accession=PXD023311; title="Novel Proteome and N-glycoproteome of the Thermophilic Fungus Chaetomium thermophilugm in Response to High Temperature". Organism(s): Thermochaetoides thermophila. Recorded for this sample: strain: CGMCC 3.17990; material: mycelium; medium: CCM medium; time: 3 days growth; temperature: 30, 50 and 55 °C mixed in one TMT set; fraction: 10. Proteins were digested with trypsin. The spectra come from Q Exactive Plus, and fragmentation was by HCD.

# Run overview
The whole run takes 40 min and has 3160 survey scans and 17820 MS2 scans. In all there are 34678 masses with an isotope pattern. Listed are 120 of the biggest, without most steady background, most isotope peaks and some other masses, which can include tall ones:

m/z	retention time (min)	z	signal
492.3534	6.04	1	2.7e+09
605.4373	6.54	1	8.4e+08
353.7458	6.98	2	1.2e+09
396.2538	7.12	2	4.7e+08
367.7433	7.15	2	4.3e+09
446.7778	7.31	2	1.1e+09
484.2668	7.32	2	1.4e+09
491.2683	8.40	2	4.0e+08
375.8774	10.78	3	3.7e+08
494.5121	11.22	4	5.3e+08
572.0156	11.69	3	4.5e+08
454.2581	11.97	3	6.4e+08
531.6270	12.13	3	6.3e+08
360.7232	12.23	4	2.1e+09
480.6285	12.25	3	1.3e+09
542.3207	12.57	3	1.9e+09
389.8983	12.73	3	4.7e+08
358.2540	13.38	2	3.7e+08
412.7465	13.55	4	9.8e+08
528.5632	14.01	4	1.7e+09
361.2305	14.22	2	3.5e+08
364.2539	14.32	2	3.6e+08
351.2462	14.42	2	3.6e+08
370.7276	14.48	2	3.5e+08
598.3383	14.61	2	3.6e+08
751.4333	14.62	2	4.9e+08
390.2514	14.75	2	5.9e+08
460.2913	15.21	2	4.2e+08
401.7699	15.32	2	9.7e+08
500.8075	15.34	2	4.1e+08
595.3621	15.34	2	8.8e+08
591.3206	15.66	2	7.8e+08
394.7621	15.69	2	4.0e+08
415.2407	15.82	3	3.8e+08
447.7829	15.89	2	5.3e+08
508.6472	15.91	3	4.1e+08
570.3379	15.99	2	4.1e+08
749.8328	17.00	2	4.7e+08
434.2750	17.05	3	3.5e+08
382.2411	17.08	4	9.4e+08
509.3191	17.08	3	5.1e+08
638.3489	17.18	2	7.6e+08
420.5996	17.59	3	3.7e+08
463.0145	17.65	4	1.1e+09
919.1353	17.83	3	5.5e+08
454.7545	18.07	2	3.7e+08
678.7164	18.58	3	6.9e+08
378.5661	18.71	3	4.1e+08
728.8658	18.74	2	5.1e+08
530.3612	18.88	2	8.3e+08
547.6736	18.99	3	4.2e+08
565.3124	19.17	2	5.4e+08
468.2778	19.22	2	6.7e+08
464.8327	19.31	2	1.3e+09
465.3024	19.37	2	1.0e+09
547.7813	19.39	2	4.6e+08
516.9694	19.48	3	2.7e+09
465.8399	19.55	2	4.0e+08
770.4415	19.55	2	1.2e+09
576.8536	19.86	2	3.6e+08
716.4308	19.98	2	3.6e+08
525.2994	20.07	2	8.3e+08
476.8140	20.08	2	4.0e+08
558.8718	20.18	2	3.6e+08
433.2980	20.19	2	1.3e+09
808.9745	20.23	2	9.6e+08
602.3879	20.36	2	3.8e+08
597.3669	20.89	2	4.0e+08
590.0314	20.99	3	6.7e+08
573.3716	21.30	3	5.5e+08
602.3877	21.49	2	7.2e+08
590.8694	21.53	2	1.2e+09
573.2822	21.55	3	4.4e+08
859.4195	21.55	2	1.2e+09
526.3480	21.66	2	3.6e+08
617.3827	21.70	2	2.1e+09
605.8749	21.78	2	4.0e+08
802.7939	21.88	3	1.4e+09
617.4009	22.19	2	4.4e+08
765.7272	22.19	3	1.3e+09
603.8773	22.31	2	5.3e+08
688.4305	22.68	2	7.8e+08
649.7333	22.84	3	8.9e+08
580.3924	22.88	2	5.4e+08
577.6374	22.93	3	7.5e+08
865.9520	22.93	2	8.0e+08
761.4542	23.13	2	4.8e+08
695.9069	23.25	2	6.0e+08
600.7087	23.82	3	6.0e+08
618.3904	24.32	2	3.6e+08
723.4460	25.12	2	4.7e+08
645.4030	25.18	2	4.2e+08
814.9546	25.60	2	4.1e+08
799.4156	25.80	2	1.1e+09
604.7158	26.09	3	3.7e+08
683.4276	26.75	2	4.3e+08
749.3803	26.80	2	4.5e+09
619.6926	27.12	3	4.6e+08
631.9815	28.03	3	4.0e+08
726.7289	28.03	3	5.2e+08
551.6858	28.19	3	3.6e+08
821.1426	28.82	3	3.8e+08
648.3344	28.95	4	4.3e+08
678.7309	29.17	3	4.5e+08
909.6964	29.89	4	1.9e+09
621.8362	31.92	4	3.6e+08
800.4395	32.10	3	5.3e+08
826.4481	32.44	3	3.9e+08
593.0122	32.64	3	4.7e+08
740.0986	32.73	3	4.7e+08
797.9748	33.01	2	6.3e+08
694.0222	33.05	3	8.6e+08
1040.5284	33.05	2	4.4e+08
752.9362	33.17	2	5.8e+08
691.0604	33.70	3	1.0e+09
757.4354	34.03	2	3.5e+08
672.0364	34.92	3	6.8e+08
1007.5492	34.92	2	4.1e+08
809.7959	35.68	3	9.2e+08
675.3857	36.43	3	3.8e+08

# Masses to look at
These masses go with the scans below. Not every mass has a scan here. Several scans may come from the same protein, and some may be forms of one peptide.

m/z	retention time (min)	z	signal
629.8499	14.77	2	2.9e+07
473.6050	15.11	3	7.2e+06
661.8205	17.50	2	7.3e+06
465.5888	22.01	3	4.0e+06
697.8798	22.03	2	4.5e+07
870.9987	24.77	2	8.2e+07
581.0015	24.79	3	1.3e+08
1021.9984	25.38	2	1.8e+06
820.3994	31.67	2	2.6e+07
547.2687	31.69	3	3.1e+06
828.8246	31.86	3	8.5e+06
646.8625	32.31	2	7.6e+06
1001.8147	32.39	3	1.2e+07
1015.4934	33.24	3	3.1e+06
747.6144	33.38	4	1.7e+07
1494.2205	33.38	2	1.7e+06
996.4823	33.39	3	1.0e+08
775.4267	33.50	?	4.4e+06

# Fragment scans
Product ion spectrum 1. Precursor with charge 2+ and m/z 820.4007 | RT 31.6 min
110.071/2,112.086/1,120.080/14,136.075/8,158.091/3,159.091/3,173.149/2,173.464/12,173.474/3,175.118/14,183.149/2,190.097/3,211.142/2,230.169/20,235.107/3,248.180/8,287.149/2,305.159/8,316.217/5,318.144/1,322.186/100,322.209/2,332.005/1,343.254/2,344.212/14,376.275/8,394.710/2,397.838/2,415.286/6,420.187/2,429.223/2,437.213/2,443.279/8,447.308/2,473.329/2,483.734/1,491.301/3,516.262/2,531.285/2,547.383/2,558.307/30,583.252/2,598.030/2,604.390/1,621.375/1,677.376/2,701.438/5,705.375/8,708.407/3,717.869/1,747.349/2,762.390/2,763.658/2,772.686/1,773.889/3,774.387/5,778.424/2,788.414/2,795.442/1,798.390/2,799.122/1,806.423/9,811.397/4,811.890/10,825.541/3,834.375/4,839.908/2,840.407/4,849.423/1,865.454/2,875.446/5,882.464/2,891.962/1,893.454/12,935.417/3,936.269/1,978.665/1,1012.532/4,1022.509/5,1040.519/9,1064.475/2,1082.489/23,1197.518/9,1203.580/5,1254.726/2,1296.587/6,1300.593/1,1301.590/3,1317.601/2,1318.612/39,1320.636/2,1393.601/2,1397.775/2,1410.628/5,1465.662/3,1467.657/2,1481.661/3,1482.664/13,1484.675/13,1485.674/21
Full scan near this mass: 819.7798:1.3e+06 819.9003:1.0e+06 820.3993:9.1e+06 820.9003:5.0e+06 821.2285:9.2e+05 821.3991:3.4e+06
Peaks accounted for: immonium R-NH3 (112.09), immonium F (120.08), immonium Y (136.08), y_1-NH3 (158.09), y_1 (175.12), whole tag (230.17), int(SF) (235.11), y_2-NH3 (305.16), a_1 (316.22), y_2 (322.19), b_1 (344.21), a_2 (415.29), y_3-NH3 (420.19), y_3 (437.21), b_2 (443.28), b_3 (558.31), y_4-NH3 (583.25), a_4 (677.38), b_4 (705.38), y_5 (747.35), a_5 (778.42), b_5-H2O (788.41), b_5 (806.42), precursor-H2O^2 (811.40), precursor-NH3^2 (811.89), y_6 (834.38), a_6 (865.45), b_6-H2O (875.45), b_6 (893.45), y_7 (935.42), a_7 (1012.53), b_7-H2O (1022.51), b_7 (1040.52), y_8-H2O (1064.48), y_8 (1082.49), y_9 (1197.52), b_8 (1203.58), y_10 (1296.59), b_9-H2O (1300.59), b_9-NH3 (1301.59), b_9 (1318.61)
Call: (+229.16)-NVDFTSFYDFR
Confidence: confident
Next best: none
From: Thioredoxin domain-containing protein (CTHT_0038460, G0S8L0, Chaetomium thermophilum)

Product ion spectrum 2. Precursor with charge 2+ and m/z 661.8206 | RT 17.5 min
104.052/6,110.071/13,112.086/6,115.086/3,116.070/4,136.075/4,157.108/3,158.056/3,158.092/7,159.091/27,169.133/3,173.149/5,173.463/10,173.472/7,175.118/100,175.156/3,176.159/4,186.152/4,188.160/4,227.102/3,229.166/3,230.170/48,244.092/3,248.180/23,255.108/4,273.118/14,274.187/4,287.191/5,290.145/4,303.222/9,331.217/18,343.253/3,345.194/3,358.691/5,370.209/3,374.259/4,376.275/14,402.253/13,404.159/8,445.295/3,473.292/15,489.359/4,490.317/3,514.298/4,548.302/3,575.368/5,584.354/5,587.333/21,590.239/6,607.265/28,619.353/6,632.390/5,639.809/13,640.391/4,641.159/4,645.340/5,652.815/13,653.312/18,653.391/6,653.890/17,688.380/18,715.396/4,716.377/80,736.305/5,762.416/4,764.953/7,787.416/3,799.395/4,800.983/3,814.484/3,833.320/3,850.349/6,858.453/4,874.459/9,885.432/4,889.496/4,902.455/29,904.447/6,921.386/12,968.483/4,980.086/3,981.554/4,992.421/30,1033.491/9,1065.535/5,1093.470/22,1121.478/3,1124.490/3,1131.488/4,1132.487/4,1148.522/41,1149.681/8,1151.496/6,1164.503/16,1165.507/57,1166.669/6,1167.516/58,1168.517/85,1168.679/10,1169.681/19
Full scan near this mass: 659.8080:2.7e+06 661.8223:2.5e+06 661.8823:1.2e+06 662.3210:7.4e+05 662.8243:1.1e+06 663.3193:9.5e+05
Peaks accounted for: immonium M (104.05), immonium R-NH3 (112.09), y_1-H2O (157.11), y_1-NH3 (158.09), immonium W (159.09), y_1 (175.12), whole tag (230.17), int(NE) (244.09), y_2-NH3 (273.12), y_2 (290.15), a_1 (303.22), b_1 (331.22), a_2 (374.26), b_2 (402.25), y_3-NH3 (404.16), a_3 (445.30), b_3 (473.29), b_4 (587.33), y_4-NH3 (590.24), y_4 (607.27), precursor-H2O^2 (652.82), precursor-NH3^2 (653.31), a_5 (688.38), b_5 (716.38), y_5 (736.31), y_6-NH3 (833.32), y_6 (850.35), a_6 (874.46), b_6-NH3 (885.43), b_6 (902.46), y_7 (921.39), y_8 (992.42), b_7 (1033.49), b_8-NH3 (1131.49), b_8-NH3 isotope (1132.49), b_8 (1148.52)
Call: (+229.16)-TAANEWMDR
Confidence: confident
Next best: none
From: Thioredoxin domain-containing protein (CTHT_0038460, G0S8L0, Chaetomium thermophilum)

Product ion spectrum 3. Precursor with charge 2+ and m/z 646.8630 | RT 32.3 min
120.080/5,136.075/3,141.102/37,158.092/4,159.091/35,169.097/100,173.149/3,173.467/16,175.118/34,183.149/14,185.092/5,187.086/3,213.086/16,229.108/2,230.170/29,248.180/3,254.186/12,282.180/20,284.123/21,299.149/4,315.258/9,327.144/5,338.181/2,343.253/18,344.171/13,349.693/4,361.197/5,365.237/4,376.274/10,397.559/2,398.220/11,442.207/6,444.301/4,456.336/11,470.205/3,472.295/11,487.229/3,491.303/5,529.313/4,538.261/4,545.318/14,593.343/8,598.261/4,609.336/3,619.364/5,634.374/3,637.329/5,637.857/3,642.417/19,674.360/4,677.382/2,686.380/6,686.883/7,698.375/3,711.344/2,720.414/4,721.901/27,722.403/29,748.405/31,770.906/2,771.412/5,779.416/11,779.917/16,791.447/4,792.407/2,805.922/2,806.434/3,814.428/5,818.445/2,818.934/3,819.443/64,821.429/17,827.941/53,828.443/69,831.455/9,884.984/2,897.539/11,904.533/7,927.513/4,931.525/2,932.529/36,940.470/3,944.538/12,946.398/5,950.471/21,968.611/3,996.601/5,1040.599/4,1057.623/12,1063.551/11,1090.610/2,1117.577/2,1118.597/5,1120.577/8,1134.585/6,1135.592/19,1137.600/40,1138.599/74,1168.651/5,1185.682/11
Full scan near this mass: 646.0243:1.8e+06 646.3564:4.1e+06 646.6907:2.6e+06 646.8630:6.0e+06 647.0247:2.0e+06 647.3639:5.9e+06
Peaks accounted for: immonium F (120.08), y_1-NH3 (158.09), immonium W (159.09), y_1 (175.12), whole tag (230.17), a_1 (315.26), b_1 (343.25), y_2-NH3 (344.17), y_2 (361.20), a_2 (444.30), b_2 (472.30), y_4 (545.32), b_3 (619.36), precursor-H2O^2 (637.86), y_5 (674.36), a_4 (720.41), b_4 (748.41), a_5 (791.45), b_5 (819.44), y_6 (821.43), a_6 (904.53), b_6 (932.53), y_7 (950.47), a_7 (1090.61), b_7 (1118.60)
Call: (+229.16)-LEFEAIWR
Confidence: confident
Next best: none
From: NAD-specific glutamate dehydrogenase (CTHT_0027020, G0S6V6, Chaetomium thermophilum)

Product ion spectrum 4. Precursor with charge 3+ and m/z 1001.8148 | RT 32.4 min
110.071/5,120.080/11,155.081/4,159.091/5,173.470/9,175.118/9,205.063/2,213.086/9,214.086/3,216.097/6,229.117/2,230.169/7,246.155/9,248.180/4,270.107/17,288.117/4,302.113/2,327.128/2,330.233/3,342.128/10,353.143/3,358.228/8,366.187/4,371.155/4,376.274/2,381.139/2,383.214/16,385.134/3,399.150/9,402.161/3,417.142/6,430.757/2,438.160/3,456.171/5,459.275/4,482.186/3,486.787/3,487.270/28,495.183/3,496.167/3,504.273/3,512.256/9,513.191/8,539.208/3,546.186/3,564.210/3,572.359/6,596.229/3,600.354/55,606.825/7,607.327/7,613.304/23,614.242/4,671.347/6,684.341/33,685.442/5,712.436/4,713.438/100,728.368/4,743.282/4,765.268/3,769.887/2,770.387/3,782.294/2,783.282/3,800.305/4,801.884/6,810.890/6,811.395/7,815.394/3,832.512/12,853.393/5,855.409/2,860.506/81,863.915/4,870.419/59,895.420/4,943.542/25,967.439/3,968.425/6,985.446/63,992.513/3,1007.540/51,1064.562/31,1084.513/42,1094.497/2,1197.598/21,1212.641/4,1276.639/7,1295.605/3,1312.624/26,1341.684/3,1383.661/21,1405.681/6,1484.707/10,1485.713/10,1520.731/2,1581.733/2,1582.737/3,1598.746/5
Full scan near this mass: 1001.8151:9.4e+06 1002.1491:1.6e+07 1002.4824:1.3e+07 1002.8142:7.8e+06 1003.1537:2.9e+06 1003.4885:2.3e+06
Peaks accounted for: immonium H (110.07), immonium F (120.08), int(GP) (155.08), immonium W (159.09), y_1 (175.12), int(M(+15.99)G) (205.06), int(PD) (213.09), int(NT) (216.10), int(DL) (229.12), whole tag (230.17), y_2 (246.16), int(GPD) (270.11), int(TAD) (288.12), int(DW) (302.11), a_1 (330.23), int(PDE) (342.13), b_1 (358.23), y_3-NH3 (366.19), y_3 (383.21), int(GPDE) (399.15), int(NTAD) (402.16), int(M(+15.99)GPD) (417.14), int(PDEN) (456.17), a_2 (459.28), b_2 (487.27), y_4 (512.26), a_3 (572.36), b_3 (600.35), y_5 (613.30), y_6 (684.34), a_4 (685.44), b_4 (713.44), a_5 (832.51), y_7-NH3 (853.39), b_5 (860.51), y_7 (870.42), b_6-CH4SO (943.54), y_8-H2O (967.44), y_8-NH3 (968.43), y_8 (985.45), b_6 (1007.54), b_7 (1064.56), y_9 (1084.51), y_10 (1197.60), b_9-CH4SO (1212.64), b_9 (1276.64), y_11-NH3 (1295.61), y_11 (1312.62), b_10-CH4SO (1341.68), y_12 (1383.66), b_10 (1405.68), y_13 (1484.71), y_13 isotope (1485.71), y_14-NH3 (1581.73), y_14-NH3 isotope (1582.74), y_14 (1598.75)
Call: (+229.16)-QEILFM(+15.99)GPDENTADLVDWATEHAR
Confidence: confident
Next best: none
From: NAD-specific glutamate dehydrogenase (CTHT_0027020, G0S6V6, Chaetomium thermophilum)

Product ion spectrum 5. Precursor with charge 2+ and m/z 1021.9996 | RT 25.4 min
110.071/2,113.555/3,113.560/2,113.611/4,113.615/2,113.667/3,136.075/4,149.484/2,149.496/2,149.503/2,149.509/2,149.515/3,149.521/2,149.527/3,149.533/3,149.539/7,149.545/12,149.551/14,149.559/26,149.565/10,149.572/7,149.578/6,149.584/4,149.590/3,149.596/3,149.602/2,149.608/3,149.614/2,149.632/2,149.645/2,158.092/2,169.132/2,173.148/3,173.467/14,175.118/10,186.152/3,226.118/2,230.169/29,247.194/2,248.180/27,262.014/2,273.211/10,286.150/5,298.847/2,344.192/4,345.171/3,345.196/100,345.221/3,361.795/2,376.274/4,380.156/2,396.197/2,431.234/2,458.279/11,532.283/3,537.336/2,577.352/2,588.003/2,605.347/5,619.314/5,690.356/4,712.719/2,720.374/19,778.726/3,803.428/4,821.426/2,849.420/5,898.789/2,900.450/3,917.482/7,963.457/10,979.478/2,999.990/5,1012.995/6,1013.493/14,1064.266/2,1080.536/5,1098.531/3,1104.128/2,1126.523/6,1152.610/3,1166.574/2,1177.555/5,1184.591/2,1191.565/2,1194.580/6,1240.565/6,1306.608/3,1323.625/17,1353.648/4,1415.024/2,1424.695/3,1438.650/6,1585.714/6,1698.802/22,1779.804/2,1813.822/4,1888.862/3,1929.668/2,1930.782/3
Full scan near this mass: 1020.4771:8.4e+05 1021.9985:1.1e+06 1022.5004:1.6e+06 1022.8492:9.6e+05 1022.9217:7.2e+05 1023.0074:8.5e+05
Peaks accounted for: immonium Y (136.08), y_1-NH3 (158.09), y_1 (175.12), whole tag (230.17), y_2-NH3 (286.15), b_1 (345.20), y_3 (431.23), b_2 (458.28), y_4 (532.28), a_3 (577.35), b_3 (605.35), y_5 (619.31), y_6 (690.36), b_4 (720.37), y_7 (803.43), a_5 (821.43), b_5 (849.42), y_8-NH3 (900.45), y_8 (917.48), b_6 (963.46), precursor-H2O^2 (1013.00), precursor-NH3^2 (1013.49), y_9 (1080.54), a_7 (1098.53), b_7 (1126.52), y_10-NH3 (1177.56), y_10 (1194.58), b_8 (1240.57), y_11-NH3 (1306.61), y_11 (1323.63), b_9 (1353.65), b_10 (1424.70), y_12 (1438.65), y_13 (1585.71), y_14 (1698.80)
Call: (+229.16)-N(+0.98)LFDENYNLASTQQR
Confidence: confident
Next best: none
From: NAD-specific glutamate dehydrogenase (CTHT_0027020, G0S6V6, Chaetomium thermophilum)

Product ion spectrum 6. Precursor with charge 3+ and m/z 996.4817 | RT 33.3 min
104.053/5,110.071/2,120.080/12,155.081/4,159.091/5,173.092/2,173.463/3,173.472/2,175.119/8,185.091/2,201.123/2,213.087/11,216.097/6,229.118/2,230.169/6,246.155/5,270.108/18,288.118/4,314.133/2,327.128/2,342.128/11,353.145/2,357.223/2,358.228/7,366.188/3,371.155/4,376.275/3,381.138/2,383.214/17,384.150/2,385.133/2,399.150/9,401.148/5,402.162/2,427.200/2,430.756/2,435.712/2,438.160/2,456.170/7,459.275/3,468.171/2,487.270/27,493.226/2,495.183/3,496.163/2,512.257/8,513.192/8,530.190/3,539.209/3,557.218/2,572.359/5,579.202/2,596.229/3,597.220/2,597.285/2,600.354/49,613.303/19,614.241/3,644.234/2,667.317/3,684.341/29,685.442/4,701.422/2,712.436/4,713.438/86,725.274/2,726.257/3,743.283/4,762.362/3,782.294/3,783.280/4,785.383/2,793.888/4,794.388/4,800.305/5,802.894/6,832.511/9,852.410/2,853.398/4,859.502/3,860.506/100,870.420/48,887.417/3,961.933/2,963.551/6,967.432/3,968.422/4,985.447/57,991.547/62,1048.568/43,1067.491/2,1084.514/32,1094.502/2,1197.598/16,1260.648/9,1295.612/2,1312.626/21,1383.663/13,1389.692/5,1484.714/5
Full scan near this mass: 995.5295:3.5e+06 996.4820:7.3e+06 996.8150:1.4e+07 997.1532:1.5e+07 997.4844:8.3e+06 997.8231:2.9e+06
Compared with scan 4, the neutral mass is about 16.00 Da lighter. The peaks in common include that scan's y_6, y_7, y_8, y_9, y_10, y_11, y_12 and y_13. Shifted by that mass: scan 4's b_6 to 991.55, b_7 to 1048.57, b_9 to 1260.65, b_10 to 1389.69.
Peaks accounted for: immonium M (104.05), immonium H (110.07), immonium F (120.08), int(GP) (155.08), immonium W (159.09), int(TA) (173.09), y_1 (175.12), int(PD-CO) (185.09), int(DL-CO) (201.12), int(PD) (213.09), int(NT) (216.10), int(DL) (229.12), whole tag (230.17), y_2 (246.16), int(GPD) (270.11), int(TAD) (288.12), int(PDE) (342.13), b_1 (358.23), y_3-NH3 (366.19), y_3 (383.21), int(GPDE) (399.15), int(MGPD) (401.15), int(NTAD) (402.16), y_7-NH3^2 (427.20), y_7^2 (435.71), int(PDEN) (456.17), a_2 (459.28), b_2 (487.27), y_8^2 (493.23), y_4 (512.26), int(PDENT) (557.22), a_3 (572.36), b_3 (600.35), y_5 (613.30), y_6-NH3 (667.32), y_6 (684.34), a_4 (685.44), b_4 (713.44), a_5 (832.51), y_7-H2O (852.41), y_7-NH3 (853.40), b_5 (860.51), y_7 (870.42), y_17-NH3^2 (961.93), a_6 (963.55), y_8-H2O (967.43), y_8-NH3 (968.42), y_8 (985.45), b_6 (991.55), b_7 (1048.57), y_9-NH3 (1067.49), y_9 (1084.51), y_10 (1197.60), b_9 (1260.65), y_11 (1312.63), y_12 (1383.66), b_10 (1389.69), y_13 (1484.71)
Call: (+229.16)-QEILFMGPDENTADLVDWATEHAR
Confidence: confident
Next best: none
From: NAD-specific glutamate dehydrogenase (CTHT_0027020, G0S6V6, Chaetomium thermophilum)

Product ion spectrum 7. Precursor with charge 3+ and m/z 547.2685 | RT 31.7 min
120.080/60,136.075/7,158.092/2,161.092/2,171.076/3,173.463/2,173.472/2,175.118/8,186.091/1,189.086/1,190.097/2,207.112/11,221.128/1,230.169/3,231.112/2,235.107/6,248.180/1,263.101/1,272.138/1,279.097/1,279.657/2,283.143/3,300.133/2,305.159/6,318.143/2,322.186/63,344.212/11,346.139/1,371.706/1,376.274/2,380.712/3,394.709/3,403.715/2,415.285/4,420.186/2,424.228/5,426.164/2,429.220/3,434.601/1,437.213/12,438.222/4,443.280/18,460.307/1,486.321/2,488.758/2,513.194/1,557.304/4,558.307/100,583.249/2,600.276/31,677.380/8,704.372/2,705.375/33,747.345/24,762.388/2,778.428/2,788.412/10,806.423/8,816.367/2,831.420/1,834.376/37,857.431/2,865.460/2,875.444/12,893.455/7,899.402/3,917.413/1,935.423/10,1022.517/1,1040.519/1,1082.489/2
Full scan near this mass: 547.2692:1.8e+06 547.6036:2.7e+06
Same neutral mass as scan 1, in a different charge state and at about the same time. The peaks in common include that scan's b_7, y_1, y_2, y_3, y_5, y_6, y_7 and y_8.
Peaks accounted for: immonium F (120.08), immonium Y (136.08), y_1-NH3 (158.09), int(TS-CO) (161.09), int(TS-H2O) (171.08), y_1 (175.12), int(TS) (189.09), int(SF-CO) (207.11), whole tag (230.17), int(SF) (235.11), int(DF) (263.10), int(YD) (279.10), y_2-NH3 (305.16), y_2 (322.19), b_1 (344.21), a_2 (415.29), y_3-NH3 (420.19), int(FYD) (426.16), y_3 (437.21), b_2 (443.28), int(SFYD) (513.19), b_3 (558.31), y_4-NH3 (583.25), y_4 (600.28), a_4 (677.38), b_4 (705.38), y_5 (747.35), a_5 (778.43), b_5-H2O (788.41), b_5 (806.42), y_6-H2O (816.37), y_6 (834.38), a_6 (865.46), b_6-H2O (875.44), b_6 (893.46), y_7-H2O (917.41), y_7 (935.42), b_7-H2O (1022.52), b_7 (1040.52), y_8 (1082.49)
Call: (+229.16)-NVDFTSFYDFR
Confidence: confident
Next best: none
From: Thioredoxin domain-containing protein (CTHT_0038460, G0S8L0, Chaetomium thermophilum)

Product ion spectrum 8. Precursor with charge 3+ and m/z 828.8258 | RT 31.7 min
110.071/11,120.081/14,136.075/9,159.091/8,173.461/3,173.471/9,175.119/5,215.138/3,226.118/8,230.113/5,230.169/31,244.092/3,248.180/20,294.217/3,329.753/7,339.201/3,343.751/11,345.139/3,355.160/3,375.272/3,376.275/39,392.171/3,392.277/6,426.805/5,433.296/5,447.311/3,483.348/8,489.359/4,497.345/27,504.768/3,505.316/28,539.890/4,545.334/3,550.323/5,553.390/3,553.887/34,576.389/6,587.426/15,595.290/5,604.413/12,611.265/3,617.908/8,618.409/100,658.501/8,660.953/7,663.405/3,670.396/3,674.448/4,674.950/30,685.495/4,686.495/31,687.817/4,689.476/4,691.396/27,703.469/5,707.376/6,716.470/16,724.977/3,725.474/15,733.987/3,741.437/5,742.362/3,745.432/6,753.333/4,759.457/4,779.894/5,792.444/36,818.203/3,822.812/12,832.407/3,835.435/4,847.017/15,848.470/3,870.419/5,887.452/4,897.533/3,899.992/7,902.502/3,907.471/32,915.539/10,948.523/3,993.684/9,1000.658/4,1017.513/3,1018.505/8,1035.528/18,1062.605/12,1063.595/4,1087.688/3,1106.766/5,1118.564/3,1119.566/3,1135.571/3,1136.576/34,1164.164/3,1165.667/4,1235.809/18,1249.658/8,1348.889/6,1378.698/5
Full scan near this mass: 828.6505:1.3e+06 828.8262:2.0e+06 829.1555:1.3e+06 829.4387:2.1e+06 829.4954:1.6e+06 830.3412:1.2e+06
Peaks accounted for: immonium W (159.09), int(IT) (215.14), int(TQ) (230.11), whole tag (230.17), int(QD) (244.09), b_1^2 (294.22), b_2^2 (343.75), int(TQD) (345.14), y_1 (376.28), b_3^2 (392.28), b_5^2 (497.35), y_2 (505.32), int(PPLLE) (550.32), b_6^2 (553.89), b_1 (587.43), b_7^2 (618.41), a_2 (658.50), int(PPLLEI) (663.41), b_8^2 (674.95), b_2 (686.50), y_3 (691.40), b_9-H2O^2 (716.47), b_9^2 (725.47), y_4 (792.44), b_11^2 (847.02), b_12^2 (897.53), y_13^2 (899.99), y_5 (907.47), b_5 (993.68), y_6-H2O (1017.51), y_6-NH3 (1018.51), y_6 (1035.53), b_6 (1106.77), y_7-H2O (1118.56), y_7-H2O isotope (1119.57), y_7 (1136.58), b_7 (1235.81), y_8 (1249.66), b_8 (1348.89), y_9 (1378.70)
Call: (+229.16)-K(+229.16)VPPLLEITQDTWEK(+229.16)
Confidence: confident
Next best: none
From: Thioredoxin domain-containing protein (CTHT_0038460, G0S8L0, Chaetomium thermophilum)

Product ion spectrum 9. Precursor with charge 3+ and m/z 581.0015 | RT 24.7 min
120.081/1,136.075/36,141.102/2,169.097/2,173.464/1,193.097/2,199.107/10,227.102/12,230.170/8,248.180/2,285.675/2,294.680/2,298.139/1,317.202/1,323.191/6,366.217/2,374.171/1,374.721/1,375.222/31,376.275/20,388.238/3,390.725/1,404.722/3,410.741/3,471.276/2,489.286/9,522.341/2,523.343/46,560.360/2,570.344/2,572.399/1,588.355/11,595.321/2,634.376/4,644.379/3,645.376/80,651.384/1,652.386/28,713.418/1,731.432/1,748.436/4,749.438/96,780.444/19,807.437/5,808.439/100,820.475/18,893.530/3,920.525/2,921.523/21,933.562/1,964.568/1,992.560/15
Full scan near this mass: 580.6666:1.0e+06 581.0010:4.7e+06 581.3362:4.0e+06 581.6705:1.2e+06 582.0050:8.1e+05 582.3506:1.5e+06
Peaks accounted for: immonium F (120.08), immonium Y (136.08), int(AP-CO) (141.10), int(AP) (169.10), int(PE-CO) (199.11), int(PE) (227.10), whole tag (230.17), int(APE) (298.14), b_1 (317.20), y_4-H2O^2 (366.22), int(PEF) (374.17), y_4^2 (375.22), y_1 (376.28), b_2 (388.24), y_5^2 (410.74), b_3-H2O (471.28), b_3 (489.29), y_2 (523.34), a_4 (560.36), b_4-H2O (570.34), b_4 (588.36), y_3-H2O (634.38), b_5 (645.38), y_3 (652.39), y_4-H2O (731.43), y_4 (749.44), a_6 (780.44), b_6 (808.44), y_5 (820.48), a_7 (893.53), b_7 (921.52), y_6 (933.56), a_8 (964.57), b_8 (992.56)
Call: (+229.16)-SATVGYIAPEFK(+229.16)
Confidence: confident
Next best: none
From: NAD-specific glutamate dehydrogenase (CTHT_0027020, G0S6V6, Chaetomium thermophilum)

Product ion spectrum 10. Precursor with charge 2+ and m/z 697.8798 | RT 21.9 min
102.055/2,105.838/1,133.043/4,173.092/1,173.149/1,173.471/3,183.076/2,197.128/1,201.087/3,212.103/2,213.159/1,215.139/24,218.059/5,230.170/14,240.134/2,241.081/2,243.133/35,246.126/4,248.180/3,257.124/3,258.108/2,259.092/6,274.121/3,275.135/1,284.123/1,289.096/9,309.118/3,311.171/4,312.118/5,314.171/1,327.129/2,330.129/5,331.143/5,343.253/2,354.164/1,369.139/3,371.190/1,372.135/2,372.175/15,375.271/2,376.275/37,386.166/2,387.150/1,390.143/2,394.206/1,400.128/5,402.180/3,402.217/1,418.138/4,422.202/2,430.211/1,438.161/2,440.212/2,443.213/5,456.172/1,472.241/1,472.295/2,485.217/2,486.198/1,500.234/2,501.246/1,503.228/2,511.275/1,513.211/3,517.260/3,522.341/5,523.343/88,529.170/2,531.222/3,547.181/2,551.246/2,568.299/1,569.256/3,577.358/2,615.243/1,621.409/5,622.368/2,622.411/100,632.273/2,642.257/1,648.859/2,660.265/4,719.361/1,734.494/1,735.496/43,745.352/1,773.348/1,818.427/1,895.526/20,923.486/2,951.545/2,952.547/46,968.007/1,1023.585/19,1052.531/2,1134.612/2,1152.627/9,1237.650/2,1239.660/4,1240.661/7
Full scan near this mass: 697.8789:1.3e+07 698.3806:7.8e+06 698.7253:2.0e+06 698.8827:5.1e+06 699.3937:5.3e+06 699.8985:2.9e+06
Peaks accounted for: immonium E (102.06), immonium C(cam) (133.04), int(EA-CO) (173.09), int(EA-H2O) (183.08), int(EA) (201.09), int(IV) (213.16), a_2 (215.14), int(GC(+57.02)) (218.06), whole tag (230.17), int(EE-H2O) (241.08), b_2 (243.13), int(C(+57.02)I-CO) (246.13), int(EAG) (258.11), int(EE) (259.09), int(C(+57.02)I) (274.12), int(AGC(+57.02)) (289.10), int(EEA-H2O) (312.12), int(EEA) (330.13), int(GC(+57.02)I) (331.14), b_3-H2O (354.16), b_3 (372.18), y_1 (376.28), int(EEAG) (387.15), int(AGC(+57.02)I) (402.18), int(EAGC(+57.02)) (418.14), int(GC(+57.02)IV) (430.21), b_4 (443.21), a_5 (472.24), b_5 (500.23), y_2 (523.34), y_8-NH3^2 (568.30), y_3 (622.41), a_6 (632.27), b_6-H2O (642.26), b_6 (660.27), y_4 (735.50), a_7 (745.35), b_7 (773.35), y_5 (895.53), y_6 (952.55), y_7 (1023.59), y_8-H2O (1134.61), y_8 (1152.63)
Call: LEEAGC(+57.02)IVFK(+229.16)
Confidence: confident
Next best: none
From: NAD-specific glutamate dehydrogenase (CTHT_0027020, G0S6V6, Chaetomium thermophilum)

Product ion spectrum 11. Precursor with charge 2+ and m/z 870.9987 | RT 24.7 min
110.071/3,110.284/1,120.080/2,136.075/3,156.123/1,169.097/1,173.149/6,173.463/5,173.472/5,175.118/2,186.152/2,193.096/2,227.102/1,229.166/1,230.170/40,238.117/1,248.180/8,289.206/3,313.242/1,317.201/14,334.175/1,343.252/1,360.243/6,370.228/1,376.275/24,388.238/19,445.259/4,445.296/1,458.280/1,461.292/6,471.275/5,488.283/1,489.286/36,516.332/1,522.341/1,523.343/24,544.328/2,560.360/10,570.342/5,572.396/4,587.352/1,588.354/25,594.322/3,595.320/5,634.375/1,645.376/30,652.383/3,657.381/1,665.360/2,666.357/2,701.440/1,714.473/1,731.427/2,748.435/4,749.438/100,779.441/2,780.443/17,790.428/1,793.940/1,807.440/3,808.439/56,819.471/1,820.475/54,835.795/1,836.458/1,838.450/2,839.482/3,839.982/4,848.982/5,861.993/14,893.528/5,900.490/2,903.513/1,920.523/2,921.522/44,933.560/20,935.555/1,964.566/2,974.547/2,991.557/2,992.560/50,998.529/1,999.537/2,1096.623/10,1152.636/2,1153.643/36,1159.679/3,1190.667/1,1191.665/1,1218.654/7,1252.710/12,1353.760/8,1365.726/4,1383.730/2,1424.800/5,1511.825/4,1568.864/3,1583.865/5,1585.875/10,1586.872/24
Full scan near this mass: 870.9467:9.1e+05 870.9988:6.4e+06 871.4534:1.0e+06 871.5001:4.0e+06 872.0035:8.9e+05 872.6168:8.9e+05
The same neutral mass as scan 9, at another charge and at about the same time. Recurring here: that scan's b_7, b_8, y_1, y_2, y_3, y_4, y_5 and y_6.
Peaks accounted for: immonium F (120.08), immonium Y (136.08), int(AP) (169.10), int(PE) (227.10), whole tag (230.17), a_1 (289.21), b_1 (317.20), int(GYI) (334.18), a_2 (360.24), b_2-H2O (370.23), y_1 (376.28), b_2 (388.24), y_6-H2O^2 (458.28), a_3 (461.29), b_3-H2O (471.28), b_3 (489.29), y_2 (523.34), a_4 (560.36), b_4-H2O (570.34), b_4 (588.35), y_3-H2O (634.38), b_5 (645.38), y_3 (652.38), y_4-H2O (731.43), y_4 (749.44), a_6 (780.44), b_6-H2O (790.43), b_6 (808.44), y_5 (820.48), precursor-H2O^2 (861.99), a_7 (893.53), b_7-H2O (903.51), b_7 (921.52), y_6 (933.56), a_8 (964.57), b_8-H2O (974.55), b_8 (992.56), y_7 (1096.62), y_8 (1153.64), a_10 (1190.67), a_10 isotope (1191.67), b_10 (1218.65), y_9 (1252.71), y_10 (1353.76), b_11 (1365.73), y_11 (1424.80)
Call: (+229.16)-SATVGYIAPEFK(+229.16)
Confidence: confident
Next best: none
From: NAD-specific glutamate dehydrogenase (CTHT_0027020, G0S6V6, Chaetomium thermophilum)

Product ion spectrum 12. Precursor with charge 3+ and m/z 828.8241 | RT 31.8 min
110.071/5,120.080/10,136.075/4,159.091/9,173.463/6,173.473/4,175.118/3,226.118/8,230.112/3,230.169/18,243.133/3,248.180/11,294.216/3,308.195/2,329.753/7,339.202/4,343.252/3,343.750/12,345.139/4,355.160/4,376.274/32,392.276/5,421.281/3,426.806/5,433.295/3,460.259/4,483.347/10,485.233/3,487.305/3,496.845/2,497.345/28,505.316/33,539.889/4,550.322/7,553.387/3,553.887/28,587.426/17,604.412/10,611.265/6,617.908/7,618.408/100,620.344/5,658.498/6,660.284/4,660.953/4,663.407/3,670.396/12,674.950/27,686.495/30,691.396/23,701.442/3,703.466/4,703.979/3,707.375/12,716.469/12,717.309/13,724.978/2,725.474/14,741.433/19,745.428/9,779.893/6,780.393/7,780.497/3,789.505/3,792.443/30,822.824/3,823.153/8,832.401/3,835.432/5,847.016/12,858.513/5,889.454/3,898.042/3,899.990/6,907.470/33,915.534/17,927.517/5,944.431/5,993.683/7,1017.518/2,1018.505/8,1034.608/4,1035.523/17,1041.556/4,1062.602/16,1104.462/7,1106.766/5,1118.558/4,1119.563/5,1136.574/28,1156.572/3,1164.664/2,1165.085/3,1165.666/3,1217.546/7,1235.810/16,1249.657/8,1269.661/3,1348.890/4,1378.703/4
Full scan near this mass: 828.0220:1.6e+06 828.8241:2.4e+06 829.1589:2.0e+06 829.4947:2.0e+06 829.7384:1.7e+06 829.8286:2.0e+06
The same precursor as scan 8 and at about the same time. Shared peaks include that scan's y_3, y_4, y_5, y_6, y_7, y_8, y_9 and y_13^2.
Peaks accounted for: immonium W (159.09), int(TQ) (230.11), whole tag (230.17), int(LE) (243.13), b_1^2 (294.22), int(PPL) (308.20), b_2^2 (343.75), int(TQD) (345.14), y_1 (376.27), b_3^2 (392.28), int(PPLL) (421.28), y_2-H2O (487.31), b_5^2 (497.35), y_2 (505.32), int(PPLLE) (550.32), b_6^2 (553.89), b_1 (587.43), b_7^2 (618.41), a_2 (658.50), int(PPLLEI) (663.41), b_8^2 (674.95), b_2 (686.50), y_3 (691.40), b_9-H2O^2 (716.47), b_9^2 (725.47), b_10-H2O^2 (780.50), b_10^2 (789.51), y_4 (792.44), precursor-H2O^3 (822.82), precursor-NH3^3 (823.15), b_11^2 (847.02), y_5-H2O (889.45), y_13^2 (899.99), y_5 (907.47), b_5 (993.68), y_6-H2O (1017.52), y_6-NH3 (1018.51), y_6 (1035.52), b_6 (1106.77), y_7-H2O (1118.56), y_7-H2O isotope (1119.56), y_7 (1136.57), b_7 (1235.81), y_8 (1249.66), b_8 (1348.89), y_9 (1378.70)
Call: (+229.16)-K(+229.16)VPPLLEITQDTWEK(+229.16)
Confidence: confident
Next best: none
From: Thioredoxin domain-containing protein (CTHT_0038460, G0S8L0, Chaetomium thermophilum)

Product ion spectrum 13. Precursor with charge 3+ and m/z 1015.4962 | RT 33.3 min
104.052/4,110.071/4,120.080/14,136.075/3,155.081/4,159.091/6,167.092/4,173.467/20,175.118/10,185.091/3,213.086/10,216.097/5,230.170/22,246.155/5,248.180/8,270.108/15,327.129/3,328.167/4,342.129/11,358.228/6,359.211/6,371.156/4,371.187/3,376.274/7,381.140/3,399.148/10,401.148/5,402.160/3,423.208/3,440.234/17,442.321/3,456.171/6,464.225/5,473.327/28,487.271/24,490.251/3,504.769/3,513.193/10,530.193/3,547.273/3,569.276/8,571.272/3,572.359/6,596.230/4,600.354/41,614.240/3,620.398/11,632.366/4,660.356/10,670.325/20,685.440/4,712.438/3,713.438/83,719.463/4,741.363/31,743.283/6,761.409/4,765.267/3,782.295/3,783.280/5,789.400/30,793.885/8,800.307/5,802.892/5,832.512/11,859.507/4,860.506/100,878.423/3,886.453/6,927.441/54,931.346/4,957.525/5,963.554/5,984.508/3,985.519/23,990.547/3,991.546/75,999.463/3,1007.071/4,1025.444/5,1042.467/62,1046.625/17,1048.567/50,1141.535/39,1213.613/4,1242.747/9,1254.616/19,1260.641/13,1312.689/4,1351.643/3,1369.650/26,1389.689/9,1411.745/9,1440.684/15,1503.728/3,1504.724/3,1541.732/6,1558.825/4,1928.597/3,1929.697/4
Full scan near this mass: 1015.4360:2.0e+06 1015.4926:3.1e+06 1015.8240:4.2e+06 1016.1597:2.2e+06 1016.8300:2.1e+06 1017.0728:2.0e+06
Relative to scan 6, the neutral mass is about 57.04 Da heavier. Recurring here: scan 6's b_4, b_5, b_6, b_7, b_9, b_10, y_1 and y_2. Moved by the same mass, divided by the ion's charge: that scan's y_7^2 to 464.23, y_8 to 1042.47, y_9 to 1141.54, y_10 to 1254.62, y_11 to 1369.65.
Peaks accounted for: immonium M (104.05), immonium H (110.07), immonium F (120.08), int(GP) (155.08), immonium W (159.09), y_1 (175.12), int(PD-CO) (185.09), int(PD) (213.09), int(NT) (216.10), whole tag (230.17), y_2 (246.16), int(GPD) (270.11), int(PDE) (342.13), b_1 (358.23), y_6^2 (371.19), int(GPDE) (399.15), int(MGPD) (401.15), int(NTAD) (402.16), y_3-NH3 (423.21), y_3 (440.23), int(PDEN) (456.17), y_7^2 (464.23), b_2 (487.27), y_4 (569.28), y_9^2 (571.27), a_3 (572.36), b_3 (600.35), y_5 (670.33), a_4 (685.44), b_4 (713.44), y_6 (741.36), a_5 (832.51), b_5 (860.51), y_7 (927.44), a_6 (963.55), b_6 (991.55), y_8-NH3 (1025.44), y_8 (1042.47), b_7 (1048.57), y_9 (1141.54), y_10 (1254.62), b_9 (1260.64), y_11-H2O (1351.64), y_11 (1369.65), b_10 (1389.69), y_12 (1440.68), b_11 (1503.73), b_11 isotope (1504.72), y_13 (1541.73)
Call: (+229.16)-QEILFMGPDENTADLVDWATEH(+57.02)AR
Confidence: fairly confident
Next best: none
From: NAD-specific glutamate dehydrogenase (CTHT_0027020, G0S6V6, Chaetomium thermophilum)

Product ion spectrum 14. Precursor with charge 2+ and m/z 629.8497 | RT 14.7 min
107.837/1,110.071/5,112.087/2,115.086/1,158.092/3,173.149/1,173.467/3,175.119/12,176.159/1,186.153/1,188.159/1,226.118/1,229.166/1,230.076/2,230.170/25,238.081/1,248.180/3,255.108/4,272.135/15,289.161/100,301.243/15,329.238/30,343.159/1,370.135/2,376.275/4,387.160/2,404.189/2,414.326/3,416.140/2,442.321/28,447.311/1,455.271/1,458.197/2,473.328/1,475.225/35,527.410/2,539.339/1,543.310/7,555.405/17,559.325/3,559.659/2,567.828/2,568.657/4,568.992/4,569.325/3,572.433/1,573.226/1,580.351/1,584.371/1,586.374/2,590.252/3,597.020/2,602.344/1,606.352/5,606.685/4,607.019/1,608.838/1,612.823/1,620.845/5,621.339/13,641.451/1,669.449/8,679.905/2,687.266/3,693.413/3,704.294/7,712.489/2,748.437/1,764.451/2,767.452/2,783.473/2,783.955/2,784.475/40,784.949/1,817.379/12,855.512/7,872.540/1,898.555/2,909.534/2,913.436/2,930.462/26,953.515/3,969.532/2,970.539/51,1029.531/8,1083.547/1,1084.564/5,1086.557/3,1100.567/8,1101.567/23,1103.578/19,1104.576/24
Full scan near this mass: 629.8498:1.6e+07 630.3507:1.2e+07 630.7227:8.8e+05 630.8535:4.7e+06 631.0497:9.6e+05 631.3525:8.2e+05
Peaks accounted for: immonium R-NH3 (112.09), y_1-NH3 (158.09), y_1 (175.12), int(ND) (230.08), whole tag (230.17), y_2-NH3 (272.14), y_2 (289.16), a_1 (301.24), b_1 (329.24), int(IND) (343.16), y_3-NH3 (387.16), y_3 (404.19), a_2 (414.33), int(NDAD) (416.14), b_2 (442.32), y_4-NH3 (458.20), y_4 (475.23), a_3 (527.41), b_3 (555.41), y_5-NH3 (573.23), y_5 (590.25), precursor-H2O^2 (620.85), precursor-NH3^2 (621.34), a_4 (641.45), b_4 (669.45), y_6-NH3 (687.27), y_6 (704.29), b_5-NH3 (767.45), b_5 (784.48), y_7 (817.38), b_6 (855.51), y_8-NH3 (913.44), y_8 (930.46), b_7-NH3 (953.52), b_7 (970.54)
Call: (+229.16)-VIINDADNR
Confidence: confident
Next best: none
From: Thioredoxin domain-containing protein (CTHT_0038460, G0S8L0, Chaetomium thermophilum)

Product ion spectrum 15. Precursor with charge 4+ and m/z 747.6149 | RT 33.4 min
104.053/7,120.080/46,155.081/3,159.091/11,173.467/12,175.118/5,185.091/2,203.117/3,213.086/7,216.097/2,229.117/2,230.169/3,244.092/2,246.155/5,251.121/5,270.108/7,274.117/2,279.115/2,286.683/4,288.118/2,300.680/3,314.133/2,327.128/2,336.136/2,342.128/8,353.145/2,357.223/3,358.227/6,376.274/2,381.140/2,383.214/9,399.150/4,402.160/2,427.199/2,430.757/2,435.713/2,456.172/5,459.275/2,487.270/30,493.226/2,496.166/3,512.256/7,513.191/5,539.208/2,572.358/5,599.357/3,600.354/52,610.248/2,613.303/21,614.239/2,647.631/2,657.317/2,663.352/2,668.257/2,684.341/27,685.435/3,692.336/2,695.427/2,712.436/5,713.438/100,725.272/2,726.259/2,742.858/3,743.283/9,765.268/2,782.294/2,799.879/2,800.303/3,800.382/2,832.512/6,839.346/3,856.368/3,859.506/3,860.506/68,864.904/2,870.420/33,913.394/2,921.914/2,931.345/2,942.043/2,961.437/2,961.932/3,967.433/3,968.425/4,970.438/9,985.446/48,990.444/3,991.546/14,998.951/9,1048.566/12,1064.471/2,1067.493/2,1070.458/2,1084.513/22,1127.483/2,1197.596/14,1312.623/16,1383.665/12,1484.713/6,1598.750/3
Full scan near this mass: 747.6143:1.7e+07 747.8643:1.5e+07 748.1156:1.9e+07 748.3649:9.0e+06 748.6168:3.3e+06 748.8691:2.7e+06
The same neutral mass as scan 6, at another charge and at about the same time. Shared peaks include that scan's y_7^2, y_8, y_8^2, y_9, y_10, y_11, y_12 and y_13.
Peaks accounted for: immonium M (104.05), immonium F (120.08), int(GP) (155.08), immonium W (159.09), y_1 (175.12), int(PD-CO) (185.09), int(PD) (213.09), int(NT) (216.10), int(DL) (229.12), whole tag (230.17), int(EN) (244.09), y_2 (246.16), int(FM-CO) (251.12), int(GPD) (270.11), int(FM) (279.12), int(TAD) (288.12), int(FMG) (336.14), int(PDE) (342.13), b_1 (358.23), y_3 (383.21), int(GPDE) (399.15), int(NTAD) (402.16), y_7-NH3^2 (427.20), y_7^2 (435.71), int(PDEN) (456.17), a_2 (459.28), b_2 (487.27), y_8^2 (493.23), y_4 (512.26), a_3 (572.36), b_3 (600.35), y_5 (613.30), y_6 (684.34), y_12^2 (692.34), b_4-H2O (695.43), b_4 (713.44), y_13^2 (742.86), y_14^2 (799.88), y_14^2 isotope (800.38), a_5 (832.51), b_5 (860.51), y_7 (870.42), y_16-NH3^2 (913.39), y_16^2 (921.91), y_17-H2O^2 (961.44), y_17-NH3^2 (961.93), y_8-H2O (967.43), y_8-NH3 (968.43), y_17^2 (970.44), y_8 (985.45), y_18-NH3^2 (990.44), b_6 (991.55), y_18^2 (998.95), b_7 (1048.57), y_19^2 (1064.47), y_9-NH3 (1067.49), y_9 (1084.51), y_10 (1197.60), y_11 (1312.62), y_12 (1383.67), y_13 (1484.71), y_14 (1598.75)
Call: (+229.16)-QEILFMGPDENTADLVDWATEHAR
Confidence: confident
Next best: none
From: NAD-specific glutamate dehydrogenase (CTHT_0027020, G0S6V6, Chaetomium thermophilum)

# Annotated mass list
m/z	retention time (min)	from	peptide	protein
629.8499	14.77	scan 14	(+229.16)-VIINDADNR	Thioredoxin domain-containing protein (G0S8L0)
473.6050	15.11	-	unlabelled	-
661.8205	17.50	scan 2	(+229.16)-TAANEWMDR	Thioredoxin domain-containing protein (G0S8L0)
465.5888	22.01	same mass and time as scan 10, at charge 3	LEEAGC(+57.02)IVFK(+229.16)	NAD-specific glutamate dehydrogenase (G0S6V6)
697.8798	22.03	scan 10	LEEAGC(+57.02)IVFK(+229.16)	NAD-specific glutamate dehydrogenase (G0S6V6)
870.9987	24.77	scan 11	(+229.16)-SATVGYIAPEFK(+229.16)	NAD-specific glutamate dehydrogenase (G0S6V6)
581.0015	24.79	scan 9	(+229.16)-SATVGYIAPEFK(+229.16)	NAD-specific glutamate dehydrogenase (G0S6V6)
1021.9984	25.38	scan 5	(+229.16)-N(+0.98)LFDENYNLASTQQR	NAD-specific glutamate dehydrogenase (G0S6V6)
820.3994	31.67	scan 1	(+229.16)-NVDFTSFYDFR	Thioredoxin domain-containing protein (G0S8L0)
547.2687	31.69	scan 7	(+229.16)-NVDFTSFYDFR	Thioredoxin domain-containing protein (G0S8L0)
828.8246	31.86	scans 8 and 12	(+229.16)-K(+229.16)VPPLLEITQDTWEK(+229.16)	Thioredoxin domain-containing protein (G0S8L0)
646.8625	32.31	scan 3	(+229.16)-LEFEAIWR	NAD-specific glutamate dehydrogenase (G0S6V6)
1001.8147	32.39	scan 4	(+229.16)-QEILFM(+15.99)GPDENTADLVDWATEHAR	NAD-specific glutamate dehydrogenase (G0S6V6)
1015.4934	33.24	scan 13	(+229.16)-QEILFMGPDENTADLVDWATEH(+57.02)AR	NAD-specific glutamate dehydrogenase (G0S6V6)
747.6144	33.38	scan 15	(+229.16)-QEILFMGPDENTADLVDWATEHAR	NAD-specific glutamate dehydrogenase (G0S6V6)
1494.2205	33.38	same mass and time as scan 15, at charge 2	(+229.16)-QEILFMGPDENTADLVDWATEHAR	NAD-specific glutamate dehydrogenase (G0S6V6)
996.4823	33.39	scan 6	(+229.16)-QEILFMGPDENTADLVDWATEHAR	NAD-specific glutamate dehydrogenase (G0S6V6)
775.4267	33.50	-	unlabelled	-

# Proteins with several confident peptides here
- Scans 1, 2, 7, 8, 12 and 14: 4 peptides of Thioredoxin domain-containing protein (CTHT_0038460, G0S8L0, Chaetomium thermophilum). These scans cover residues 35-49, 95-105, 544-552 and 631-639 of its 750 residues.
- Scans 3, 4, 5, 6, 9, 10, 11, 13 and 15: 5 peptides of NAD-specific glutamate dehydrogenase (CTHT_0027020, G0S6V6, Chaetomium thermophilum). These scans cover residues 99-110, 621-635, 693-716, 918-927 and 987-994 of its 1103 residues.